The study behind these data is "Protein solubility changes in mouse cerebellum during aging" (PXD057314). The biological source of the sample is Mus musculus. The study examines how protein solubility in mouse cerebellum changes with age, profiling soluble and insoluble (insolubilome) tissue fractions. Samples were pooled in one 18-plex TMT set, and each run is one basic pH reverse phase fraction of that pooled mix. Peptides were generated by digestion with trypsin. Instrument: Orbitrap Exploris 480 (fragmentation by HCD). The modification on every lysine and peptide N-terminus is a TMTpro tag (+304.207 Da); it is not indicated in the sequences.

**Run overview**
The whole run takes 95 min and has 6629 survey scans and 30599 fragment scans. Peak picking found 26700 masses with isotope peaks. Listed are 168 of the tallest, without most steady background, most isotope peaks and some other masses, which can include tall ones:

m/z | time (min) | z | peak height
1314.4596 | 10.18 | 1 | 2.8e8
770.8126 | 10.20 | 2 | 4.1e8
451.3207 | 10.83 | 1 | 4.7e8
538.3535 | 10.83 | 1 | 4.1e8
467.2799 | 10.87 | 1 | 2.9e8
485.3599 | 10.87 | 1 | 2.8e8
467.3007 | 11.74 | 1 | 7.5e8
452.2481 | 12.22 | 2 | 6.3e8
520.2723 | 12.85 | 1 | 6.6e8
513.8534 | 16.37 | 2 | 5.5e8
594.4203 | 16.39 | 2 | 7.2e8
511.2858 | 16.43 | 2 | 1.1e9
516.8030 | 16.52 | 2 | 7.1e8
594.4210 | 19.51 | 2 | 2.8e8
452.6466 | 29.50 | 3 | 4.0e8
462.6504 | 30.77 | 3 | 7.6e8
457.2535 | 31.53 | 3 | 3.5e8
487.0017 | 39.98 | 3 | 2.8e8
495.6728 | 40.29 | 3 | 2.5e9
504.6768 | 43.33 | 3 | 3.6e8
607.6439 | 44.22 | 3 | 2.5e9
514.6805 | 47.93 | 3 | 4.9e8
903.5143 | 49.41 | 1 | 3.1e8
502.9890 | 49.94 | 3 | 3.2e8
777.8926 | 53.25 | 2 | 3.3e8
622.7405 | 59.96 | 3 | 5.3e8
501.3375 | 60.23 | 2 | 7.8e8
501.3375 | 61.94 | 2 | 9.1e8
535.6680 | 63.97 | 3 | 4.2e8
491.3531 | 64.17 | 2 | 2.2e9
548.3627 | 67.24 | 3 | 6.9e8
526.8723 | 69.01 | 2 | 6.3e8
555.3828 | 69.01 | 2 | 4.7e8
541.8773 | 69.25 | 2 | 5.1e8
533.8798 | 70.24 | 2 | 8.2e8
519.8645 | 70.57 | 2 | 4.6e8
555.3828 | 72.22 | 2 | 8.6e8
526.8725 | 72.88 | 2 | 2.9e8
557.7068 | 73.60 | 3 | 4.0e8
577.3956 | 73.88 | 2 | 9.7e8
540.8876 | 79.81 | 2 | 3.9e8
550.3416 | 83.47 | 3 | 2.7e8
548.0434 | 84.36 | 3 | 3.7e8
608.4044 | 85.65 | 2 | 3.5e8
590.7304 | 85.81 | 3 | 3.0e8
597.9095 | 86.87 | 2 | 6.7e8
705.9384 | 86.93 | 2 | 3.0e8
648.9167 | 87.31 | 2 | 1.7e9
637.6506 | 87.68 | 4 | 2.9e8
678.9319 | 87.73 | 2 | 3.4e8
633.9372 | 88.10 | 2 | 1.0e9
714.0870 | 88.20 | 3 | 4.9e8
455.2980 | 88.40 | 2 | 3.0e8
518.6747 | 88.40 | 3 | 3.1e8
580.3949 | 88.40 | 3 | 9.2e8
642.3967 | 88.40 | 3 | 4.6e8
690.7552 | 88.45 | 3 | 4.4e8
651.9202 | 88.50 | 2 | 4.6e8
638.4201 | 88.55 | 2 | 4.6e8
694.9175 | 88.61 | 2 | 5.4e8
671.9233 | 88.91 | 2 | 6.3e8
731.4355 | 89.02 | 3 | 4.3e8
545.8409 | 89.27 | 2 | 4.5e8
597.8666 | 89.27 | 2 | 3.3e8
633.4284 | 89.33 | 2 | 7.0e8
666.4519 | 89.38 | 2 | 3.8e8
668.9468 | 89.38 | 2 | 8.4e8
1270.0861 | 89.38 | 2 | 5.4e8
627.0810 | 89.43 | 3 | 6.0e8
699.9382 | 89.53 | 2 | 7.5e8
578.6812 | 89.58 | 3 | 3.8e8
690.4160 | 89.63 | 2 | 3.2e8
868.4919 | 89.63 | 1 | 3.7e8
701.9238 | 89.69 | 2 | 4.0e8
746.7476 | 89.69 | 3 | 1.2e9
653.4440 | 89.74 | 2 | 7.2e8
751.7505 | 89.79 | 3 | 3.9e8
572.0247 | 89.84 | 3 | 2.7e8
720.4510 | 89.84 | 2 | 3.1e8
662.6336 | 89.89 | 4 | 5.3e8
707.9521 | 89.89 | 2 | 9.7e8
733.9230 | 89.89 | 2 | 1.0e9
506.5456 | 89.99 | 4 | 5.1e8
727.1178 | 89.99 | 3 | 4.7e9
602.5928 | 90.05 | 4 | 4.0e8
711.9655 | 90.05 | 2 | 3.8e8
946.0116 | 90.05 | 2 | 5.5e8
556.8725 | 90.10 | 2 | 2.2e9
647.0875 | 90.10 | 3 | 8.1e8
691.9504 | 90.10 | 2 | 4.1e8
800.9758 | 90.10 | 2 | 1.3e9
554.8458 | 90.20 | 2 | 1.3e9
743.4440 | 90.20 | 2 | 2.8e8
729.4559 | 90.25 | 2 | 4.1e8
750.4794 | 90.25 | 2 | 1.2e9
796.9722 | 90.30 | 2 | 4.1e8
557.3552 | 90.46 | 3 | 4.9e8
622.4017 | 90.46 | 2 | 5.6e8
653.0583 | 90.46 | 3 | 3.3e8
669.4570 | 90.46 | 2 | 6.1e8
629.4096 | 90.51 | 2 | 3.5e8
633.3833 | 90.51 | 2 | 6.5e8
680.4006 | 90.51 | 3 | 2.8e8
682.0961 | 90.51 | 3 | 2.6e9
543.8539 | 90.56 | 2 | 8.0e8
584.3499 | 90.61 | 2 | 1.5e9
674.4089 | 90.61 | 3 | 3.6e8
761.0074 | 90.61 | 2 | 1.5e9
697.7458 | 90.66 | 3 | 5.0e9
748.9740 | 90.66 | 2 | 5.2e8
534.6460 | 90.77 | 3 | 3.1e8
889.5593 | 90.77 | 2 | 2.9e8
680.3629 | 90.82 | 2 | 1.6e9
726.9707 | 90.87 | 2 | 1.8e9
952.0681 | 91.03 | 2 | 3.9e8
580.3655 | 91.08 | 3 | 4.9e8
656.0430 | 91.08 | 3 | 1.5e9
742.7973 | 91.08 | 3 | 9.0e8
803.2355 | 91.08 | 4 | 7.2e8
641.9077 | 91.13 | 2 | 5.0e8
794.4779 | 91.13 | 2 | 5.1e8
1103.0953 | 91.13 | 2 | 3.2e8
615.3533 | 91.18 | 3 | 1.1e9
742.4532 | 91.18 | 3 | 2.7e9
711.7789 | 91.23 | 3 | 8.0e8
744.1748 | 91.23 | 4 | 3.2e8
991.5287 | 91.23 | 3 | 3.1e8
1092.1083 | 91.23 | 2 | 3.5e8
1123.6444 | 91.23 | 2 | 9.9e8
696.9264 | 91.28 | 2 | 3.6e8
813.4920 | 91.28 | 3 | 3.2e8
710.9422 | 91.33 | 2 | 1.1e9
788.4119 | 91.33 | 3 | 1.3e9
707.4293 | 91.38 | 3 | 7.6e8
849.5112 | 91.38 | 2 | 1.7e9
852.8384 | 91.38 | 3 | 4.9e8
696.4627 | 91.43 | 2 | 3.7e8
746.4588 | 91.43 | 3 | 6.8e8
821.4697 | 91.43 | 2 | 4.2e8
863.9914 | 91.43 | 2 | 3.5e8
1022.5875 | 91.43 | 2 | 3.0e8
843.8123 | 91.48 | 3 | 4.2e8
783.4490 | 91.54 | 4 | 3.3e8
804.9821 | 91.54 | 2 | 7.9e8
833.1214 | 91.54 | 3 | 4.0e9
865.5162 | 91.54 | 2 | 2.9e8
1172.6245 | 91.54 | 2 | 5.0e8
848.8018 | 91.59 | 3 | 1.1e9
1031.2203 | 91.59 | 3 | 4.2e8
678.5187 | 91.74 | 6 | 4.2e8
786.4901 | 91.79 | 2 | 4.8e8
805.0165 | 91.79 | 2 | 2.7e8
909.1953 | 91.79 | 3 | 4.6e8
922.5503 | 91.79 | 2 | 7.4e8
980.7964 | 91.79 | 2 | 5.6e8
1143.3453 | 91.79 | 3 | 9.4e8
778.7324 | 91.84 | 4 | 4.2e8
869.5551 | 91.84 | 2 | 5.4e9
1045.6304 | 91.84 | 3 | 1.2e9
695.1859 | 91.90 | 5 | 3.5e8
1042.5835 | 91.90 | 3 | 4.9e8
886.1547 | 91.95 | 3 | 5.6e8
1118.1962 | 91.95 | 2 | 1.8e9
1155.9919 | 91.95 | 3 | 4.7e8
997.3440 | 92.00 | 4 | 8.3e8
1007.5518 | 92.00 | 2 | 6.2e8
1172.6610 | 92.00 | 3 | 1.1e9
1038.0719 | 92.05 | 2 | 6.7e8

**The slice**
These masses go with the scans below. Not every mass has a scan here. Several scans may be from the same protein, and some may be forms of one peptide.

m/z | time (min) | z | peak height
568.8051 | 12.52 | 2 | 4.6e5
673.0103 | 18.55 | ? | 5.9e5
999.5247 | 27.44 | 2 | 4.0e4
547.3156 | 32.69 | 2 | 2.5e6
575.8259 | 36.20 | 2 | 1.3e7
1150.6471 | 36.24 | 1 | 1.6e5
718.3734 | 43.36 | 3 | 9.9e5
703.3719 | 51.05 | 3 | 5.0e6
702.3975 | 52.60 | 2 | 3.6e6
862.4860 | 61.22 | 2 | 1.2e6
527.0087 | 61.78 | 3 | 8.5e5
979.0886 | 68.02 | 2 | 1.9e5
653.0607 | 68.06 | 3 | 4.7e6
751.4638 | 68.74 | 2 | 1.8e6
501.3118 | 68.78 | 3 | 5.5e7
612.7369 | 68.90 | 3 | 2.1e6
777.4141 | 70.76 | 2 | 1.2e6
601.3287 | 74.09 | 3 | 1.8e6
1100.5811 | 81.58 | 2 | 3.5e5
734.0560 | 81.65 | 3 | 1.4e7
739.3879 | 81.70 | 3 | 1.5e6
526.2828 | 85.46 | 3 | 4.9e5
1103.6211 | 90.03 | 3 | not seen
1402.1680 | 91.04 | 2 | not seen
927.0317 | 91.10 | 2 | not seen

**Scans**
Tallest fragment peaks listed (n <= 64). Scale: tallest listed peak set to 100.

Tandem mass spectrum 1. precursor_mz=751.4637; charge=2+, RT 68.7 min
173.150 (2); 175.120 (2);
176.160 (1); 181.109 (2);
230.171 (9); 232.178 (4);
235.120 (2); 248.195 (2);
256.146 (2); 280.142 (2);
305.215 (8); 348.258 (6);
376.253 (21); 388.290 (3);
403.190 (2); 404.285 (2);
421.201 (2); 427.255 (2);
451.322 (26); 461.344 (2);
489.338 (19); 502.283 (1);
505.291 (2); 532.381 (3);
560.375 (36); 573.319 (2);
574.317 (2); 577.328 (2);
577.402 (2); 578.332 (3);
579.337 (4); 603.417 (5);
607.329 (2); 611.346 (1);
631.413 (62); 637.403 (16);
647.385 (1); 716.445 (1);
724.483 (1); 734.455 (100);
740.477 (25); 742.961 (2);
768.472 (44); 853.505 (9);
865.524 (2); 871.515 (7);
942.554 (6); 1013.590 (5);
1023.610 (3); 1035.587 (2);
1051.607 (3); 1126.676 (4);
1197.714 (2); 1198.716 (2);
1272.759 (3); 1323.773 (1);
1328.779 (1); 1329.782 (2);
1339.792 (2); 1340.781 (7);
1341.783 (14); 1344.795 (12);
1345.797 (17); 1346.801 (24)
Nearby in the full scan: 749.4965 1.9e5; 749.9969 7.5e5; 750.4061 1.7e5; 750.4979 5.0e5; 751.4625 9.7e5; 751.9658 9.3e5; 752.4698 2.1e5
Likeliest peptide: ALAAHPWK
Assignment confidence: 0.99
Peak annotations:
ion	m/z
y3	734.455
b4	631.413
b5	768.472
b3	560.375
y1	451.322
a5	740.477
b1	376.253
b2	489.338
y2	637.403
y4-H2O	853.505
tag ion	305.215
y4	871.515
a1	348.258
y5	942.554
y6	1013.590
a4	603.417
y7	1126.676
a3	532.381
a7	1023.610
b7	1051.607
a2	461.344
b6	865.524
HPW internal	421.201
HP internal	235.120
AAH internal	280.142
y3-H2O	716.445

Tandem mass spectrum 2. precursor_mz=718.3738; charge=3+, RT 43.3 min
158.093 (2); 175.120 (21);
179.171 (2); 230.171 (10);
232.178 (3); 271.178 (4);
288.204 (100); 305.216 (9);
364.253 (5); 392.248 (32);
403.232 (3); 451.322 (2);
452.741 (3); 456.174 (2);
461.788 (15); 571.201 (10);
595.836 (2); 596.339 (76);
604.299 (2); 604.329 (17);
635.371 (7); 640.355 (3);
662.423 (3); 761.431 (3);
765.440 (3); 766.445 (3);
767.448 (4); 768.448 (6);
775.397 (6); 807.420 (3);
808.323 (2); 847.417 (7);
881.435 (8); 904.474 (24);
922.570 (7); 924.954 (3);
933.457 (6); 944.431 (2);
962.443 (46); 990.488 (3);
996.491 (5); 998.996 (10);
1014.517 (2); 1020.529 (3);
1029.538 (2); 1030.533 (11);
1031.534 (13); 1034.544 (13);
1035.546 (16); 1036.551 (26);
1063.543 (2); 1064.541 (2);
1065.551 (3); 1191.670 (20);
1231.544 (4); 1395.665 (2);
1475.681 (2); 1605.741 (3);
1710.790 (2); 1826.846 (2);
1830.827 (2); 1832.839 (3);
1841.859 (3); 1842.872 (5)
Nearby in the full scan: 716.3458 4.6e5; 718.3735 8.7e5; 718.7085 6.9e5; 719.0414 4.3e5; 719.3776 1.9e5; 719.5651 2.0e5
Likeliest peptide: SPDNEDPGDSKDIR
Assignment confidence: 0.99
Peak annotations:
ion	m/z
y2	288.204
y8^2	596.339
b6	962.443
b1	392.248
PGDSKD internal	904.474
y1	175.120
y8	1191.670
b3	604.329
y5^2	461.788
PDNED internal	571.201
tag ion	305.216
y13^2	881.435
DSK internal	635.371
b5	847.417
y5	922.570
y11^2	775.397
b12^2	933.457
a1	364.253
b9	1231.544
y2-NH3	271.178
y3	403.232
y1-NH3	158.093
PDNE internal	456.174
b6-H2O	944.431

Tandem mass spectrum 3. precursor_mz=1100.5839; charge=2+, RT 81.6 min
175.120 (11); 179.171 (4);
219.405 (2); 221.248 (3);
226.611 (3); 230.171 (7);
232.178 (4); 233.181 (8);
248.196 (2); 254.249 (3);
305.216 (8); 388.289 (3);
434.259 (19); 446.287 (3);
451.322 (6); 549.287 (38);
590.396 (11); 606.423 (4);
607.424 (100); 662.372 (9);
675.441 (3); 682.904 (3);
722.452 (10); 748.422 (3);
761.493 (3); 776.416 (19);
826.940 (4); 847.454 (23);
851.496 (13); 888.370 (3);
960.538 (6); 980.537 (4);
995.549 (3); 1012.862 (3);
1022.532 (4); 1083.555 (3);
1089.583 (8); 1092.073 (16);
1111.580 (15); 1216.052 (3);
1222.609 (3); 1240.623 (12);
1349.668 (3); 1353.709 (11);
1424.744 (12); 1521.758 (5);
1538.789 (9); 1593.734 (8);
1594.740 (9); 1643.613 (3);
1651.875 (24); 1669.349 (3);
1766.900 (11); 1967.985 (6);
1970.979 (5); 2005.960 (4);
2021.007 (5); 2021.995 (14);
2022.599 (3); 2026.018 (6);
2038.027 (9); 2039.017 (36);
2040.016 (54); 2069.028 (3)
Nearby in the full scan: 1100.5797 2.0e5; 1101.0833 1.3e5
Likeliest peptide: EDINAIEMEEDKR
Assignment confidence: 0.99
Peak annotations:
ion	m/z
y2	607.424
b2	549.287
y11	1651.875
b5	847.454
b1	434.259
b4	776.416
prec-NH3^2	1092.073
y6	1111.580
y4	851.496
y7	1240.623
y9	1424.744
y1	175.120
y12	1766.900
y2-NH3	590.396
y8	1353.709
y3	722.452
b11 13C	1594.740
y10	1538.789
b3	662.372
b11	1593.734
tag ion	305.216
b7	1089.583
b6	960.538
y10-NH3	1521.758
y5	980.537
y7-H2O	1222.609
b9	1349.668
a4	748.422

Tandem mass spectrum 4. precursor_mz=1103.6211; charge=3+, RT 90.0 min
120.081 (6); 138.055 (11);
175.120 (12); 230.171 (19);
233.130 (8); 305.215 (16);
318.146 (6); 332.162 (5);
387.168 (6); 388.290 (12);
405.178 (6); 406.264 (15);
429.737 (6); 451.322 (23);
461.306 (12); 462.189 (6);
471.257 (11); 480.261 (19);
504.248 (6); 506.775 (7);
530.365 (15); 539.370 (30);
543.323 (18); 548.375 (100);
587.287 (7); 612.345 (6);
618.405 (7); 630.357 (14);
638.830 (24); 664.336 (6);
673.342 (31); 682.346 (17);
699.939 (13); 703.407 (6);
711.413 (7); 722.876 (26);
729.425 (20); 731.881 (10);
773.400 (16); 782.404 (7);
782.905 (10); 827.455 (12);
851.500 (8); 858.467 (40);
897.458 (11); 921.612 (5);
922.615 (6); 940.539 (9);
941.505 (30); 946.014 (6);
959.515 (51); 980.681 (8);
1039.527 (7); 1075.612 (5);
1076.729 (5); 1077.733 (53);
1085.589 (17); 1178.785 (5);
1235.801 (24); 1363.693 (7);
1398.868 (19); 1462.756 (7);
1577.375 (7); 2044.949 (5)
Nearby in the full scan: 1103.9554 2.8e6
Likeliest peptide: THSVETPYGSVTFTVYGTPKPK
Assignment confidence: 0.99
Peak annotations:
ion	m/z
y2	548.375
y4	1077.733
b6	959.515
b5	858.467
b10-H2O^2	673.342
y4^2	539.370
b6-H2O	941.505
b11-H2O^2	722.876
b9^2	638.830
y6	1235.801
y1	451.322
b4	729.425
y7	1398.868
b6^2	480.261
b2	543.323
b10^2	682.346
tag ion	305.215
b12-H2O^2	773.400
y2-H2O	530.365
b1	406.264
b3	630.357
y7^2	699.939
b14-H2O^2	897.458
b6-H2O^2	471.257
b12^2 13C	782.905
b11^2	731.881
y3	980.681
b4-H2O	711.413
y6^2	618.405
b12^2	782.404
b10	1363.693
b11	1462.756
PYGS internal	405.178
immonium F	120.081
PYG internal	318.146
b5^2	429.737
PYGSV internal	504.248
b3-H2O	612.345
y5	1178.785

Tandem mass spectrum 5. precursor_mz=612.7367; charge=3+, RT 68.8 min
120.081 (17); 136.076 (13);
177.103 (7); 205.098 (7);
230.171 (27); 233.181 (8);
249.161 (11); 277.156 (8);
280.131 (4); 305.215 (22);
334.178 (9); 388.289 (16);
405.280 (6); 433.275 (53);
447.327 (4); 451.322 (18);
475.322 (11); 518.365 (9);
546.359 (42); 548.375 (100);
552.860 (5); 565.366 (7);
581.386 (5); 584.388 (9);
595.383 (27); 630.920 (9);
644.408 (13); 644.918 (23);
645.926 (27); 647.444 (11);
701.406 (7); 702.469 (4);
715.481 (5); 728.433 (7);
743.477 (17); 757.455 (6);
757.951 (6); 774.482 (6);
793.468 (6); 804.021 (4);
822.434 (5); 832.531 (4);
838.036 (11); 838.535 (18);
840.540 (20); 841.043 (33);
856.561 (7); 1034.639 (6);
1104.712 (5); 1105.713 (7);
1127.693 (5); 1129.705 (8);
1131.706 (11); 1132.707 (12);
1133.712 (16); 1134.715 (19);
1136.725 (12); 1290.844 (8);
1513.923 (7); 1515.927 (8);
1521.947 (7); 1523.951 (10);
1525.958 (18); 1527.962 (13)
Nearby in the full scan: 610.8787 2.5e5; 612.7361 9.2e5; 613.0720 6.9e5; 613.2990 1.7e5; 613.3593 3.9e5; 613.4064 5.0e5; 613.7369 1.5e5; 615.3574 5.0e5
Likeliest peptide: QLPNKVPK
Assignment confidence: 0.99
Peak annotations:
ion	m/z
y2	548.375
b1	433.275
b2	546.359
b5^2	595.383
y6^2	645.926
b6^2	644.918
tag ion	305.215
y1	451.322
PNKV internal	743.477
PNK internal	644.408
y3	647.444
a2	518.365
y6	1290.844
a1	405.280
b4	757.455
y7^2	702.469

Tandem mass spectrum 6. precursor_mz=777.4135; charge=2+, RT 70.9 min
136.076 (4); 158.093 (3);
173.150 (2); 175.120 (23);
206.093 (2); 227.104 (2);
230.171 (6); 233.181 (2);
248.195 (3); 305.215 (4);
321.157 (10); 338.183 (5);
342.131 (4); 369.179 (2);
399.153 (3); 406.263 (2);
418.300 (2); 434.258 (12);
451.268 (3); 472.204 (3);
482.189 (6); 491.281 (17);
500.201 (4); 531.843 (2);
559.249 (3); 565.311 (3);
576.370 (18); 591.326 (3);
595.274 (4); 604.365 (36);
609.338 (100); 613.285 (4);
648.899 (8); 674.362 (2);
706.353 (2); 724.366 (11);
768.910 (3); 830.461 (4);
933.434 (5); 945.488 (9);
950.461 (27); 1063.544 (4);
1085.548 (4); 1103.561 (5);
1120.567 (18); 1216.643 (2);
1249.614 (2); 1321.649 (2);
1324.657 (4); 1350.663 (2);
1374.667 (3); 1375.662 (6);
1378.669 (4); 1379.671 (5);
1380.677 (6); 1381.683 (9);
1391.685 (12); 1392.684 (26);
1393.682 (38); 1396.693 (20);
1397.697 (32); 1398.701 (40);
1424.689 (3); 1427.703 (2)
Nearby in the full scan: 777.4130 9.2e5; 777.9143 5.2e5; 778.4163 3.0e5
Likeliest peptide: EGIPEDGTIYR
Assignment confidence: 0.99
Peak annotations:
ion	m/z
y5	609.338
b3	604.365
y8	950.461
y1	175.120
a3	576.370
y10	1120.567
b2	491.281
b1	434.258
y6	724.366
y2-NH3	321.157
b6	945.488
b8	1103.561
y2	338.183
y8-NH3	933.434
tag ion	305.215
PEDGT internal	500.201
PED internal	342.131
PEDGTI internal	613.285
immonium Y	136.076
y9	1063.544
b8-H2O	1085.548
b5	830.461
y5-H2O	591.326
y3	451.268
PEDG internal	399.153
y1-NH3	158.093
a1	406.263
PE internal	227.104
b9	1216.643
y6-H2O	706.353

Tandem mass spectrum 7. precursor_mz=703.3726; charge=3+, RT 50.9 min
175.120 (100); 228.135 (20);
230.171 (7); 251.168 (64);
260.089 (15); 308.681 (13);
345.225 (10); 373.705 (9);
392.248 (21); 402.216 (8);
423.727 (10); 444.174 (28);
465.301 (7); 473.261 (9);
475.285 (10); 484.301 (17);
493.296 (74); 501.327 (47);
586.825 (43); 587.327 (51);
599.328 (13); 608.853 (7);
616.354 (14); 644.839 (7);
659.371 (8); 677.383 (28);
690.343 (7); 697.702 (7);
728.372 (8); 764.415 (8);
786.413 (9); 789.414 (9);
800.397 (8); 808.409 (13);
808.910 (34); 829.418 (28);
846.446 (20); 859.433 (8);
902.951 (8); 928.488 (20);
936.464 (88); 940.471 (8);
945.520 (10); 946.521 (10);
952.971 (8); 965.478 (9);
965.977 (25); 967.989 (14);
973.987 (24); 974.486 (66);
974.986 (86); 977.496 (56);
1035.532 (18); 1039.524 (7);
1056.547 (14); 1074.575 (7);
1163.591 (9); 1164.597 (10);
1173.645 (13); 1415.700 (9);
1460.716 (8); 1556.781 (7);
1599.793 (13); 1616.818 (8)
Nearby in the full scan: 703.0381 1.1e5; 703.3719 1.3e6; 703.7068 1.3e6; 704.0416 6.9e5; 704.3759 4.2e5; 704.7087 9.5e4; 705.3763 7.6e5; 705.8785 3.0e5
Likeliest peptide: STPSSGDVQVTEDAVRR
Assignment confidence: 0.99
Peak annotations:
ion	m/z
y1	175.120
b7	936.464
b2	493.296
y4^2	251.168
y10^2 13C	587.327
y4	501.327
y10^2	586.825
PSSGD internal	444.174
y7-NH3	829.418
b4	677.383
b1	392.248
y8-NH3	928.488
y7	846.446
VQ internal	228.135
b8	1035.532
y4-NH3	484.301
SGD internal	260.089
y5	616.354
y9-NH3	1056.547
y15^2	808.409
y5-NH3	599.328
y5^2	308.681
y7^2	423.727
b9 13C	1164.597
y8 13C	946.521
y8	945.520
b2-H2O	475.285
y8^2	473.261
b9	1163.591
y6-NH3	728.372
b5	764.415
b4-H2O	659.371
a2	465.301
prec-NH3^3	697.702

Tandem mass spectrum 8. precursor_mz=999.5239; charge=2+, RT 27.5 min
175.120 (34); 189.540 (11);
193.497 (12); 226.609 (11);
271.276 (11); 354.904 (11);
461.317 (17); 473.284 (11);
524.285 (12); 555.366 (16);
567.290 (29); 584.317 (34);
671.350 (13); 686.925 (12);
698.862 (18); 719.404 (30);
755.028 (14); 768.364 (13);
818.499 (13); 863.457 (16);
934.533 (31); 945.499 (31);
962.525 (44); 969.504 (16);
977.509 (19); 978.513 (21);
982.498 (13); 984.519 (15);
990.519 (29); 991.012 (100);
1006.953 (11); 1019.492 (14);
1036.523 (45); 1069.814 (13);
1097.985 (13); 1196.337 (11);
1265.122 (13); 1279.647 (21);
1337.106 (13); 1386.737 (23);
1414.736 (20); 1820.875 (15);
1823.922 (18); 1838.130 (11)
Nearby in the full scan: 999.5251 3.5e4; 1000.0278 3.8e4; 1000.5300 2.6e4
Likeliest peptide: REESGVPGPNSPPTNR
Assignment confidence: 0.90
Peak annotations:
ion	m/z
prec-NH3^2	991.012
y10	1036.523
b6	962.525
y1	175.120
y5	584.317
b6-NH3	945.499
a6	934.533
b3	719.404
prec-H2O^2	990.519
y5-NH3	567.290
a11	1386.737
y13	1279.647
b11	1414.736
b15	1823.922
b11-H2O^2	698.862
b1	461.317
b5	863.457
y10-NH3	1019.492
y6	671.350
y7-NH3	768.364

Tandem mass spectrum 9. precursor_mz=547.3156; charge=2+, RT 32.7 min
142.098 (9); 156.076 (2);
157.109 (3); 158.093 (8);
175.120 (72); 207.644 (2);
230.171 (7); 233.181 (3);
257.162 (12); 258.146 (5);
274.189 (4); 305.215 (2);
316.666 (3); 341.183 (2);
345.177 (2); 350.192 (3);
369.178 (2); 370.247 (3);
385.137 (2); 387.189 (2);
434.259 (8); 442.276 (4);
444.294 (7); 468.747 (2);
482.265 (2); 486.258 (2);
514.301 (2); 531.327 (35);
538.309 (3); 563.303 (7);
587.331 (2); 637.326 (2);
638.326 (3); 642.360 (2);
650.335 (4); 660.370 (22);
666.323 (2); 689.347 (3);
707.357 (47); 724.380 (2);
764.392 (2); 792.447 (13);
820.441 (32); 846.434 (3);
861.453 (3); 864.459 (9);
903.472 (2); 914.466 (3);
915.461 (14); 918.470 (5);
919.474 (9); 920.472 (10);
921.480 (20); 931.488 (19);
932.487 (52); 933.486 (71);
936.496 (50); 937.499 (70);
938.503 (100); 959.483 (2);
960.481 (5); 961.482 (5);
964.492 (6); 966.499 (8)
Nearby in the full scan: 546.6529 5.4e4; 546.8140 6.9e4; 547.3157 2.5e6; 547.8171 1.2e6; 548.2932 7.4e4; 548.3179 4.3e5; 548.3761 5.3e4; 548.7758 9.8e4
Likeliest peptide: EESGLVR
Assignment confidence: 0.99
Peak annotations:
ion	m/z
y1	175.120
b4	707.357
y5	531.327
b5	820.441
y6	660.370
a5	792.447
y2-NH3	257.162
y1-NH3	158.093
b1	434.259
b2	563.303
y4	444.294
SGL internal	258.146
b3	650.335
y2	274.189
y3-NH3	370.247
b4-H2O	689.347
prec-H2O^2	538.309
y1-H2O	157.109
y5-NH3	514.301
tag ion	305.215
ESGL internal	387.189
y6-H2O	642.360

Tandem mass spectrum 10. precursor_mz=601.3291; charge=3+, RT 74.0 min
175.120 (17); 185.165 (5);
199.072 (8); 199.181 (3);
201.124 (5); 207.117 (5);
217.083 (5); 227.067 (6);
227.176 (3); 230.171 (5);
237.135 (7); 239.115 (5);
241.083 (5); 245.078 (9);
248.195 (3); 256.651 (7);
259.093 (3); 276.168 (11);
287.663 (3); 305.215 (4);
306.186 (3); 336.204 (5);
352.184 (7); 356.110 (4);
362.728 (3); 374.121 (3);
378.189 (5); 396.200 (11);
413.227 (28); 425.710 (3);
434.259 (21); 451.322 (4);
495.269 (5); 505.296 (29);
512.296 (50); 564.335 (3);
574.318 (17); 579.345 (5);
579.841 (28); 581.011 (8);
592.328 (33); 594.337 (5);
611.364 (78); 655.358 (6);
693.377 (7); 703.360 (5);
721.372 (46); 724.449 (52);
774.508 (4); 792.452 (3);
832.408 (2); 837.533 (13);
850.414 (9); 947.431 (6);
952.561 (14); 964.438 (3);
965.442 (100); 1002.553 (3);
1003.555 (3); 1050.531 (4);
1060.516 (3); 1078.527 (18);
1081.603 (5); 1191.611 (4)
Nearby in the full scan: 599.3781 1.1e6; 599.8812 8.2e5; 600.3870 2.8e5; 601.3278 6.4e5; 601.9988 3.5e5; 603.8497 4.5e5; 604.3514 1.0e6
Likeliest peptide: EASEEDLLVVHTR
Assignment confidence: 0.99
Peak annotations:
ion	m/z
b6	965.442
y5	611.364
y6	724.449
y4	512.296
b4	721.372
b3	592.328
b2	505.296
y3	413.227
b1	434.259
b7	1078.527
y1	175.120
b3-H2O	574.318
y8	952.561
y7	837.533
y3-NH3	396.200
y2	276.168
b5	850.414
ED internal	245.078
SE-H2O internal	199.072
y4^2	256.651
VH internal	237.135
a4	693.377
b6-H2O	947.431
ED-H2O internal	227.067
b4-H2O	703.360
EE-H2O internal	241.083
HT internal	239.115
SE internal	217.083
y3^2	207.117
VVH internal	336.204
y5-NH3	594.337
y9	1081.603
y4-NH3	495.269
EED-H2O internal	356.110
a7	1050.531
tag ion	305.215
b8	1191.611
EE internal	259.093
y6^2	362.728
a3	564.335
LL internal	227.176
b7-H2O	1060.516
LL-CO internal	199.181
EED internal	374.121
y5^2	306.186
b5-H2O	832.408

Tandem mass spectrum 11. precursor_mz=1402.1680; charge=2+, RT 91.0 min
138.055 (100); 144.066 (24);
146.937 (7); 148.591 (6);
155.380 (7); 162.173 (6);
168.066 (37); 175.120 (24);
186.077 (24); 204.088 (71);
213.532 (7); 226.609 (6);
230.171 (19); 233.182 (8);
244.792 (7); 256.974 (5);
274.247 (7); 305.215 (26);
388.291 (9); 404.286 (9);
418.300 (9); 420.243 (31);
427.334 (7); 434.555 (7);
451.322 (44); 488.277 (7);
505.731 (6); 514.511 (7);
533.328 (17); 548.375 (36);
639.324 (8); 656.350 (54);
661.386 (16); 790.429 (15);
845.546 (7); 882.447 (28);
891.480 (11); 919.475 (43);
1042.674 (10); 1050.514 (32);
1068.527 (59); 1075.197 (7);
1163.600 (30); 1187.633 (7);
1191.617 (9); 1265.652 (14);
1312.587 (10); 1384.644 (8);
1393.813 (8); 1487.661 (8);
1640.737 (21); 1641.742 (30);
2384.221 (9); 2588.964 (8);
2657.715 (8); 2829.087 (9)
Likeliest peptide: DLQEEMLPGSSEDWPEPQGAAGR
Assignment confidence: 0.99
Peak annotations:
ion	m/z
y10	1068.527
y7	656.350
b5	919.475
b6	1050.514
b1	420.243
y16 13C	1641.742
b7	1163.600
y9	882.447
tag ion	305.215
y1	175.120
y16	1640.737
b2	533.328
b3	661.386
b4	790.429
a5	891.480
y12	1312.587
y7-NH3	639.324

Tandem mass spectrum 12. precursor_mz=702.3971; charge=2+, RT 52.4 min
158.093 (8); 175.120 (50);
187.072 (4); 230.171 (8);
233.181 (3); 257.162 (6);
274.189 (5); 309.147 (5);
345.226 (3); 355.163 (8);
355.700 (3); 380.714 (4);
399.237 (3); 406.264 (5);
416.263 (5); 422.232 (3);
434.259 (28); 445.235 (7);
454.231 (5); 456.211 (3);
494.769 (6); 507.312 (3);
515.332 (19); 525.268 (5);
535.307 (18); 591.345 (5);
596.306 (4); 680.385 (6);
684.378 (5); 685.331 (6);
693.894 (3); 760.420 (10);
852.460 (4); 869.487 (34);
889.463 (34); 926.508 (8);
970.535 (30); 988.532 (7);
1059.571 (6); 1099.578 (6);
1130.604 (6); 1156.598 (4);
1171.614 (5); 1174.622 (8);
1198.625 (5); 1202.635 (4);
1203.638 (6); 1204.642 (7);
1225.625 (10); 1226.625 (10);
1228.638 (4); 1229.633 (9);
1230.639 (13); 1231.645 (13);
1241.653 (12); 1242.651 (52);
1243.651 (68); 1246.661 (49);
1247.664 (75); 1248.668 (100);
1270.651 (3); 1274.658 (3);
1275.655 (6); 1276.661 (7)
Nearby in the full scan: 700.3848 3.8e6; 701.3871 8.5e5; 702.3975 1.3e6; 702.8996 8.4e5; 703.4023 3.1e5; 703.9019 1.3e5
Likeliest peptide: ETPAGEVAAVR
Assignment confidence: 0.99
Peak annotations:
ion	m/z
y1	175.120
y9	869.487
b6	889.463
y10	970.535
b1	434.259
y5	515.332
b2	535.307
b5	760.420
PAGE internal	355.163
y1-NH3	158.093
b7	988.532
b9	1130.604
y2-NH3	257.162
b8	1059.571
PAGEV internal	454.231
PAGEVA internal	525.268
a1	406.264
y2	274.189
y4	416.263
y9-NH3	852.460
a2	507.312
y3	345.226
y4-NH3	399.237

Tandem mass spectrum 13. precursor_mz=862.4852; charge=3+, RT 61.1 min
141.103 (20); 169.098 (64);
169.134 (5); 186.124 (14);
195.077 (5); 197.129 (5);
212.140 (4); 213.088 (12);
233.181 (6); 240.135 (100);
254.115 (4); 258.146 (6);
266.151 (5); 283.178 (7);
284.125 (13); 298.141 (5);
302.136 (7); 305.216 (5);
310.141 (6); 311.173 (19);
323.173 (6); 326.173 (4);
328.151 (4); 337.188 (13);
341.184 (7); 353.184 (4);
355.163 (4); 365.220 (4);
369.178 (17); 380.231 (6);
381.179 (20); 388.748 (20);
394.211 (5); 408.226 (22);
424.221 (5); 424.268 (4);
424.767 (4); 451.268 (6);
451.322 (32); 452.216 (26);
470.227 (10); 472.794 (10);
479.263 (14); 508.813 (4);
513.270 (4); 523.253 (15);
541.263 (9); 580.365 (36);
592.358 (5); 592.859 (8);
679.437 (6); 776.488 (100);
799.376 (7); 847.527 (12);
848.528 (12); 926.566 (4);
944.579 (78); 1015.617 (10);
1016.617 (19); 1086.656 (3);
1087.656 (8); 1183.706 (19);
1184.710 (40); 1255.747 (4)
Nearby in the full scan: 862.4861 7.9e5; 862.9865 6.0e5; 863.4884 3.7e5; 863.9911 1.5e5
Likeliest peptide: KGEELEEEWAPVEK
Assignment confidence: 0.65
Peak annotations:
ion	m/z
y4	776.488
y2	580.365
y1	451.322
y4^2	388.748
y5 13C	848.528
y5	847.527
y4-NH3^2	380.231
y3	679.437
tag ion	305.216
PVE internal	326.173
y5^2 13C	424.767
y5^2	424.268

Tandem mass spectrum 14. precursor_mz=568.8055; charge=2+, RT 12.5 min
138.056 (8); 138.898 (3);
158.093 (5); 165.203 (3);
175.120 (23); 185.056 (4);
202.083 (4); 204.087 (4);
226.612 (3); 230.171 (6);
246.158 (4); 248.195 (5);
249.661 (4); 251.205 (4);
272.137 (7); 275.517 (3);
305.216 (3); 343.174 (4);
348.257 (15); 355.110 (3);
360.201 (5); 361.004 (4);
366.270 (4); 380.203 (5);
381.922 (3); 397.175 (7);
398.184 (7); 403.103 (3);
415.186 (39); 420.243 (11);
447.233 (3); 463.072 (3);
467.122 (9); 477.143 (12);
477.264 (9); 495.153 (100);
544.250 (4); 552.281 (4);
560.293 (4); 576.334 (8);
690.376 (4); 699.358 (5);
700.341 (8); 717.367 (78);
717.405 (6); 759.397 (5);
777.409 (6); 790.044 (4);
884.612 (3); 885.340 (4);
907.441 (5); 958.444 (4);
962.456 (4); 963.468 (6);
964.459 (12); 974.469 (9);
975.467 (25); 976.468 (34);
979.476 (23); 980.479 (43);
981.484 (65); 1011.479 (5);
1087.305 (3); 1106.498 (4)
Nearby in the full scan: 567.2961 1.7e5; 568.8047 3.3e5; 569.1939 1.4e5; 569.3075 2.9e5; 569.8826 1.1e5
Likeliest peptide: DGVNSANR
Assignment confidence: 0.98
Peak annotations:
ion	m/z
y7	717.367
y1	175.120
b1	420.243
b2	477.264
b3	576.334
y7-NH3	700.341
y2-NH3	272.137
b5	777.409
y1-NH3	158.093
b5-H2O	759.397
y3	360.201
y7-H2O	699.358
y5-NH3	544.250
y3-NH3	343.174
prec-NH3^2	560.293
b4	690.376
y4	447.233
tag ion	305.216

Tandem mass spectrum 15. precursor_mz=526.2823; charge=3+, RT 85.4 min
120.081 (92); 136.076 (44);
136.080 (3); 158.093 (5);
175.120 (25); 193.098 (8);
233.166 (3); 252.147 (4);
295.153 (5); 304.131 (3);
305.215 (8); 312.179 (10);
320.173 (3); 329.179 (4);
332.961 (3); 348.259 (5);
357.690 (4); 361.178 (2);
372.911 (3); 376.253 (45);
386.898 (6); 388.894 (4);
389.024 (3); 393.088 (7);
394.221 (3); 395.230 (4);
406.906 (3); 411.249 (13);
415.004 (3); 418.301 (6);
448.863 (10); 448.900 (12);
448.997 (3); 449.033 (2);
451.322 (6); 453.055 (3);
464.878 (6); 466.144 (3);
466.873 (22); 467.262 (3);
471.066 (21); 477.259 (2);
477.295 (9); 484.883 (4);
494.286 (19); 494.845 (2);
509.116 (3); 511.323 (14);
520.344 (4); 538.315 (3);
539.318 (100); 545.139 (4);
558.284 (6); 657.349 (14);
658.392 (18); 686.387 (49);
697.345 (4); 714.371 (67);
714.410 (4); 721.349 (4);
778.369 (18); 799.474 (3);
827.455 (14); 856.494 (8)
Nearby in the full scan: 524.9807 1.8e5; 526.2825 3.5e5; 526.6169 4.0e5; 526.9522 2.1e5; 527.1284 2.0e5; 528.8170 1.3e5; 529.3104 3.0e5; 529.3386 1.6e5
Likeliest peptide: AYFLGYM[Oxidation]VHR
Assignment confidence: 0.99
Peak annotations:
ion	m/z
b2	539.318
immonium F	120.081
y6-CH4SO	714.371
b3	686.387
b1	376.253
immonium Y	136.076
y1	175.120
y4-CH4SO	494.286
y6	778.369
a3	658.392
a2	511.323
y7-CH4SO	827.455
y5-CH4SO	657.349
y3	411.249
y2	312.179
tag ion	305.215
b5	856.494
y4	558.284
a1	348.259
y2-NH3	295.153
y1-NH3	158.093
y5-CH4SO^2	329.179
y5	721.349
b4	799.474
y3-NH3	394.221
y5^2	361.178

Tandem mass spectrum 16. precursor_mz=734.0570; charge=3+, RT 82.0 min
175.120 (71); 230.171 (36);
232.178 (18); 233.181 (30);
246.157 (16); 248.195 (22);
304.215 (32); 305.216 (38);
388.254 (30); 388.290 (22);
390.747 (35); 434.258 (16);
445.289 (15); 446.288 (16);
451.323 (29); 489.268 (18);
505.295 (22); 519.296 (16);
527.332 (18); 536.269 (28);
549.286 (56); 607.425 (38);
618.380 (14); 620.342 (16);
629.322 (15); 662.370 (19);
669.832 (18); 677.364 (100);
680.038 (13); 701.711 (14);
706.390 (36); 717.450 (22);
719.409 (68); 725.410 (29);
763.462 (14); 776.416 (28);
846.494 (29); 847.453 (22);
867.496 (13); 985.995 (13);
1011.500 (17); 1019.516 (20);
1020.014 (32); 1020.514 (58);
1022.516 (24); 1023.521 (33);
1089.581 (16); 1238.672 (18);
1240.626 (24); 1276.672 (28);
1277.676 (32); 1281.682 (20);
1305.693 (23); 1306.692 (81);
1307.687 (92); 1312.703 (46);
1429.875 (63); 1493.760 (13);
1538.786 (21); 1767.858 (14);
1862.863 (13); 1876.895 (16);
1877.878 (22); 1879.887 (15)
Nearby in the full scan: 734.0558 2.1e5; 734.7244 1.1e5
The same neutral mass as scan 3, at another charge and at about the same time. Shared peaks include that scan's b3, b4, b5, b7, y1, y2, y7 and y10.
Likeliest peptide: EDINAIEMEEDKR
Assignment confidence: 0.99
Peak annotations:
ion	m/z
y8^2	677.364
y1	175.120
b2	549.286
tag ion	305.216
y2	607.425
y2^2	304.215
b4	776.416
y7	1240.626
b5	847.453
y10	1538.786
b3	662.370
b1	434.258
b7	1089.581

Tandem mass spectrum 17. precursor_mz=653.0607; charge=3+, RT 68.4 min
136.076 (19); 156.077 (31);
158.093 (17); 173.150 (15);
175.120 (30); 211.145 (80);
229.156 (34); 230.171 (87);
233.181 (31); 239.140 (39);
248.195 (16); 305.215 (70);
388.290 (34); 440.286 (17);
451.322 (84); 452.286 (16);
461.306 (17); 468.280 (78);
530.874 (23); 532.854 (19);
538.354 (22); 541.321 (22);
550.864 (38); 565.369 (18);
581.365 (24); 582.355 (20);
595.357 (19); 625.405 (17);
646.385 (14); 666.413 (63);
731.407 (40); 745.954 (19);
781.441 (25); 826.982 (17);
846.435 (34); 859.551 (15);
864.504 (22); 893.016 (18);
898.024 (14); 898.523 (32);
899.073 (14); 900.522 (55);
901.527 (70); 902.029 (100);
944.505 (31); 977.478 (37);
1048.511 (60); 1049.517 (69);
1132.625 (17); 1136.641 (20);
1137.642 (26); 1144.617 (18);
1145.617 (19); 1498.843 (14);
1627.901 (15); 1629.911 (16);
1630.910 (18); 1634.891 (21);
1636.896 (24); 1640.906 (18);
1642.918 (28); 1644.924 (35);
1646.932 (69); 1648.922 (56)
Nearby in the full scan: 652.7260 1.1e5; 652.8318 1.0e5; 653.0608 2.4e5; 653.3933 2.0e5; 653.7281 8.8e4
Likeliest peptide: YLKYDSQK
Assignment confidence: 0.90
Peak annotations:
ion	m/z
y1	451.322
b1	468.280
tag ion	305.215
y3	666.413
y5	944.505
y4	781.441
b2	581.365
immonium Y	136.076
a1	440.286
b5^2	646.385

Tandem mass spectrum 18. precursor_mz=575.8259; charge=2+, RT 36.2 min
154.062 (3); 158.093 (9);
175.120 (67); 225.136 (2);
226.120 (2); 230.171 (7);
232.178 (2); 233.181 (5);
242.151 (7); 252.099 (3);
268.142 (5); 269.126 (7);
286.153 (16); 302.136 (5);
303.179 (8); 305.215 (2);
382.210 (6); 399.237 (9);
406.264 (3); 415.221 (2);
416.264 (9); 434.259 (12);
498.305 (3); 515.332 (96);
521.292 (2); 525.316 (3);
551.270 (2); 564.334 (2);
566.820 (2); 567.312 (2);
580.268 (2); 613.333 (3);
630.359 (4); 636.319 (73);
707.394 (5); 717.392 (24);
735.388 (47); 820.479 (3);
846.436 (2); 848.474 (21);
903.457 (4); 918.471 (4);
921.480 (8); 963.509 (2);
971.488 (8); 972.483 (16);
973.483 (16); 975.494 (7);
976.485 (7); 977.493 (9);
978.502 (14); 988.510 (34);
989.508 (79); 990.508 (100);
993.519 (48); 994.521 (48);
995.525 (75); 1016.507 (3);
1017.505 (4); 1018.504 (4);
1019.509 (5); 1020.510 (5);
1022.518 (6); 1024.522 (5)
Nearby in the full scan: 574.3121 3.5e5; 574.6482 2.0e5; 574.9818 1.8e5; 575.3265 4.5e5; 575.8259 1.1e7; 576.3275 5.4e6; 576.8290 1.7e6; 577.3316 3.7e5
Likeliest peptide: ESDVLQR
Assignment confidence: 0.99
Peak annotations:
ion	m/z
y4	515.332
b3	636.319
y1	175.120
b4	735.388
y6	717.392
b5	848.474
y2-NH3	286.153
b1	434.259
y1-NH3	158.093
y3	416.264
y3-NH3	399.237
y2	303.179
LQ internal	242.151
a4	707.394
SDV internal	302.136
y5	630.359
y5-NH3	613.333
y4-NH3	498.305
a1	406.264
a5	820.479
b2	521.292
tag ion	305.215
SDVL internal	415.221
prec-H2O^2	566.820
prec-NH3^2	567.312

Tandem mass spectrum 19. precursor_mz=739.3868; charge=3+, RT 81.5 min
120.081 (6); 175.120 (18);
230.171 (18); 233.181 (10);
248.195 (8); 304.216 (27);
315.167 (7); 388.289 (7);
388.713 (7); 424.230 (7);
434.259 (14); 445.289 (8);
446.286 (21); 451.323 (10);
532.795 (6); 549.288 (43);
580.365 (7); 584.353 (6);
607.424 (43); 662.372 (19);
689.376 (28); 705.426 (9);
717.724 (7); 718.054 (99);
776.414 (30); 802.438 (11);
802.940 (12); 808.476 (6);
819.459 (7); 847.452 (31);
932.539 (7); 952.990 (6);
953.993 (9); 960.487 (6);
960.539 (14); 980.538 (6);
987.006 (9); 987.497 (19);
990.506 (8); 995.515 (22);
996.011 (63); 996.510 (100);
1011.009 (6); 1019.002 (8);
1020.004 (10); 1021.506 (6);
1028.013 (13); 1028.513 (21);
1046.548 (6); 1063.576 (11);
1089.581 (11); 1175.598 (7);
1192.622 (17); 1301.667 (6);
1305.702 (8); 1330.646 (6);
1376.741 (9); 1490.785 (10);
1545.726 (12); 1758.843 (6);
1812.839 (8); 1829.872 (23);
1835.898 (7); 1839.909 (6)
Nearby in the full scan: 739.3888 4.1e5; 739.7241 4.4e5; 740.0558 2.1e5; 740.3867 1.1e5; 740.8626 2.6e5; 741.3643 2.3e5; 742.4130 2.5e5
Relative to scan 3, this peptide measures about 15.99 Da heavier. Recurring here: scan 3's b3, b4, b5, b6, b7, y1, y2 and y5.
Likeliest peptide: EDINAIEM[Oxidation]EEDKR
Assignment confidence: 0.99
Peak annotations:
ion	m/z
prec-CH4SO^3	718.054
y2	607.424
b2	549.288
b5	847.452
b4	776.414
y2^2	304.216
b3	662.372
y1	175.120
y7-CH4SO	1192.622
b6	960.539
b1	434.259
b11-CH4SO	1545.726
y6-CH4SO	1063.576
b7	1089.581
y10-CH4SO	1490.785
y3-NH3	705.426
y9-CH4SO	1376.741
y8-CH4SO	1305.702
a5	819.459
a6	932.539
b9-CH4SO	1301.667
y5	980.538

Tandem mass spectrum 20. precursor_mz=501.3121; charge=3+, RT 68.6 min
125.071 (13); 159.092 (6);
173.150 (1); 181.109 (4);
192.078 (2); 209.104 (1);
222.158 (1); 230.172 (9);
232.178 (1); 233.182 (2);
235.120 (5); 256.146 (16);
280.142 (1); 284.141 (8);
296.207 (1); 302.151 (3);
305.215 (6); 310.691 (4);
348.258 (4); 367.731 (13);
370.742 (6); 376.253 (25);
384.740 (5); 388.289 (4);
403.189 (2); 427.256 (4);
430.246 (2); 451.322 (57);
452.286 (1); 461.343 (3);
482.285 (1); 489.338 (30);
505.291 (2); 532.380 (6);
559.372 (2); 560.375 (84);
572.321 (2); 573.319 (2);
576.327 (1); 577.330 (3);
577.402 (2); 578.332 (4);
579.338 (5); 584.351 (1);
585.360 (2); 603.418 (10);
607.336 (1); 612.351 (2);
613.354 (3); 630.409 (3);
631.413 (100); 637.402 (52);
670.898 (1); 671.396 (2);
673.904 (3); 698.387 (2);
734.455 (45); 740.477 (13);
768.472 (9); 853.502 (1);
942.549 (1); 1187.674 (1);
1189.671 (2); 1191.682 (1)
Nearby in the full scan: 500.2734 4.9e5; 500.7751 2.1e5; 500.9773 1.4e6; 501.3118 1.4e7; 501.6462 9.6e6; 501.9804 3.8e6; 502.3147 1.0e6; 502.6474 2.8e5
The same neutral mass as scan 1, in a different charge state and at about the same time. Recurring here: scan 1's b2, b3, b4, b5, y1, y2, y3 and y5.
Likeliest peptide: ALAAHPWK
Assignment confidence: 0.99
Peak annotations:
ion	m/z
b4	631.413
b3	560.375
y1	451.322
y2	637.402
y3	734.455
b2	489.338
b1	376.253
PW-CO internal	256.146
y3^2	367.731
a5	740.477
a4	603.418
b5	768.472
PW internal	284.141
a3	532.380
immonium W	159.092
tag ion	305.215
b5^2	384.740
HP internal	235.120
y2-NH3^2	310.691
a1	348.258
AH-CO internal	181.109
a2	461.343
y5	942.549
AH internal	209.104
AAH internal	280.142
y4-H2O	853.502

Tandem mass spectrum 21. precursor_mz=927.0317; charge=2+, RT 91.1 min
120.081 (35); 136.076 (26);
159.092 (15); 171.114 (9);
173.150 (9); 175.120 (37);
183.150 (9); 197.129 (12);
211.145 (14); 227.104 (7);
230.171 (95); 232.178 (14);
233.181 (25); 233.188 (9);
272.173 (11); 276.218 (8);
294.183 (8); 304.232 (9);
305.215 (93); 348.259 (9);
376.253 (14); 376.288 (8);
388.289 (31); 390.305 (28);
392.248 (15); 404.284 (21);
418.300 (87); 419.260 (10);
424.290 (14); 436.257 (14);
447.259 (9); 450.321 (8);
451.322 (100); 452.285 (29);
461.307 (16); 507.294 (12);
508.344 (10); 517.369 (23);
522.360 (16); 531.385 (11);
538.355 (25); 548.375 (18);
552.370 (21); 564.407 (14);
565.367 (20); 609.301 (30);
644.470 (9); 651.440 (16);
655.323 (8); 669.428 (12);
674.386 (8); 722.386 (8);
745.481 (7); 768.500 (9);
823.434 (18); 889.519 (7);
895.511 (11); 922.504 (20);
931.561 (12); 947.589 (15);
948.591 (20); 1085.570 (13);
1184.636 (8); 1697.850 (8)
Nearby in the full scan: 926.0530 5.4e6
Likeliest peptide: MATNTVYVFAK
Assignment confidence: 0.99
Peak annotations:
ion	m/z
y1	451.322
tag ion	305.215
immonium F	120.081
immonium Y	136.076
b6	922.504
b5	823.434
y2	522.360
b1	436.257
b7	1085.570
b2	507.294
y3	669.428
y5	931.561
y4	768.500
b4	722.386
b8	1184.636

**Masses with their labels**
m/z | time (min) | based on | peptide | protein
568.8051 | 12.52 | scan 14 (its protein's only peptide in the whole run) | DGVNSANR | Inpp5f (rests on one peptide)
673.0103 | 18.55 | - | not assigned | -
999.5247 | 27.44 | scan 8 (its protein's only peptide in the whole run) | REESGVPGPNSPPTNR | Slc29a1 (rests on one peptide)
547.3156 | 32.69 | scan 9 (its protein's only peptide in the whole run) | EESGLVR | Mrpl10 (rests on one peptide)
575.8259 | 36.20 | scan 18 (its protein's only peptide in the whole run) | ESDVLQR | Cask (or a close relative) (rests on one peptide)
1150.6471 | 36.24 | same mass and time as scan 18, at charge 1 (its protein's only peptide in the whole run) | ESDVLQR | Cask (or a close relative) (rests on one peptide)
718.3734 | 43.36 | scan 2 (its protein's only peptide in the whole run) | SPDNEDPGDSKDIR | Golph3l (rests on one peptide)
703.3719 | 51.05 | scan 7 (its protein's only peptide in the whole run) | STPSSGDVQVTEDAVRR | Gtf2f1 (rests on one peptide)
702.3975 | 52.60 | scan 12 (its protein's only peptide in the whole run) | ETPAGEVAAVR | Adgrb1 (rests on one peptide)
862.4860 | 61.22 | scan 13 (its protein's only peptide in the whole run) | KGEELEEEWAPVEK (uncertain) | Aebp1, if the peptide is right (rests on one peptide)
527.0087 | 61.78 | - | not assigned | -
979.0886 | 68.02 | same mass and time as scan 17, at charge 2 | YLKYDSQK | Dock9
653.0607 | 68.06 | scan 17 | YLKYDSQK | Dock9
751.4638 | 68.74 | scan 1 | ALAAHPWK | General transcription factor 3C polypeptide 2 (Q3UU56)
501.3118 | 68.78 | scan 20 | ALAAHPWK | General transcription factor 3C polypeptide 2 (Q3UU56)
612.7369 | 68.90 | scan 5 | QLPNKVPK | Dock9
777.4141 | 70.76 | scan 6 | EGIPEDGTIYR | General transcription factor 3C polypeptide 2 (Q3UU56)
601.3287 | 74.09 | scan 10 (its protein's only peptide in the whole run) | EASEEDLLVVHTR | Hdac11 (rests on one peptide)
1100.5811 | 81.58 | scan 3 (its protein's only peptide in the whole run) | EDINAIEMEEDKR | Rbm25 (rests on one peptide)
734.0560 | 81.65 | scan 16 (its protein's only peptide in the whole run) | EDINAIEMEEDKR | Rbm25 (rests on one peptide)
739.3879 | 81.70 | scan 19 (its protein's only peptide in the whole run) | EDINAIEM[Oxidation]EEDKR | Rbm25 (rests on one peptide)
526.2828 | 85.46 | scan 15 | AYFLGYM[Oxidation]VHR | Polr2b
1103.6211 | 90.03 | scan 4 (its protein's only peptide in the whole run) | THSVETPYGSVTFTVYGTPKPK | Ndrg2 (rests on one peptide)
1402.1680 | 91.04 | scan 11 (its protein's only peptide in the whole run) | DLQEEMLPGSSEDWPEPQGAAGR | Mon1a (rests on one peptide)
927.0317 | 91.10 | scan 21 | MATNTVYVFAK | Polr2b

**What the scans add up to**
- Scans 1, 6 and 20: 2 peptides of General transcription factor 3C polypeptide 2 (Gm29609, Q3UU56). These scans cover residues 359-369 and 880-887 of its 907 residues.
- Scans 5 and 17: 2 peptides of Dedicator of cytokinesis protein 9 (Dock9, Q8BIK4). These scans cover residues 148-155 and 658-665 of its 2055 residues.
- Scans 15 and 21: 2 peptides of DNA-directed RNA polymerase II subunit RPB2 (Polr2b, Q8CFI7). These scans cover residues 200-210 and 362-371 of its 1174 residues.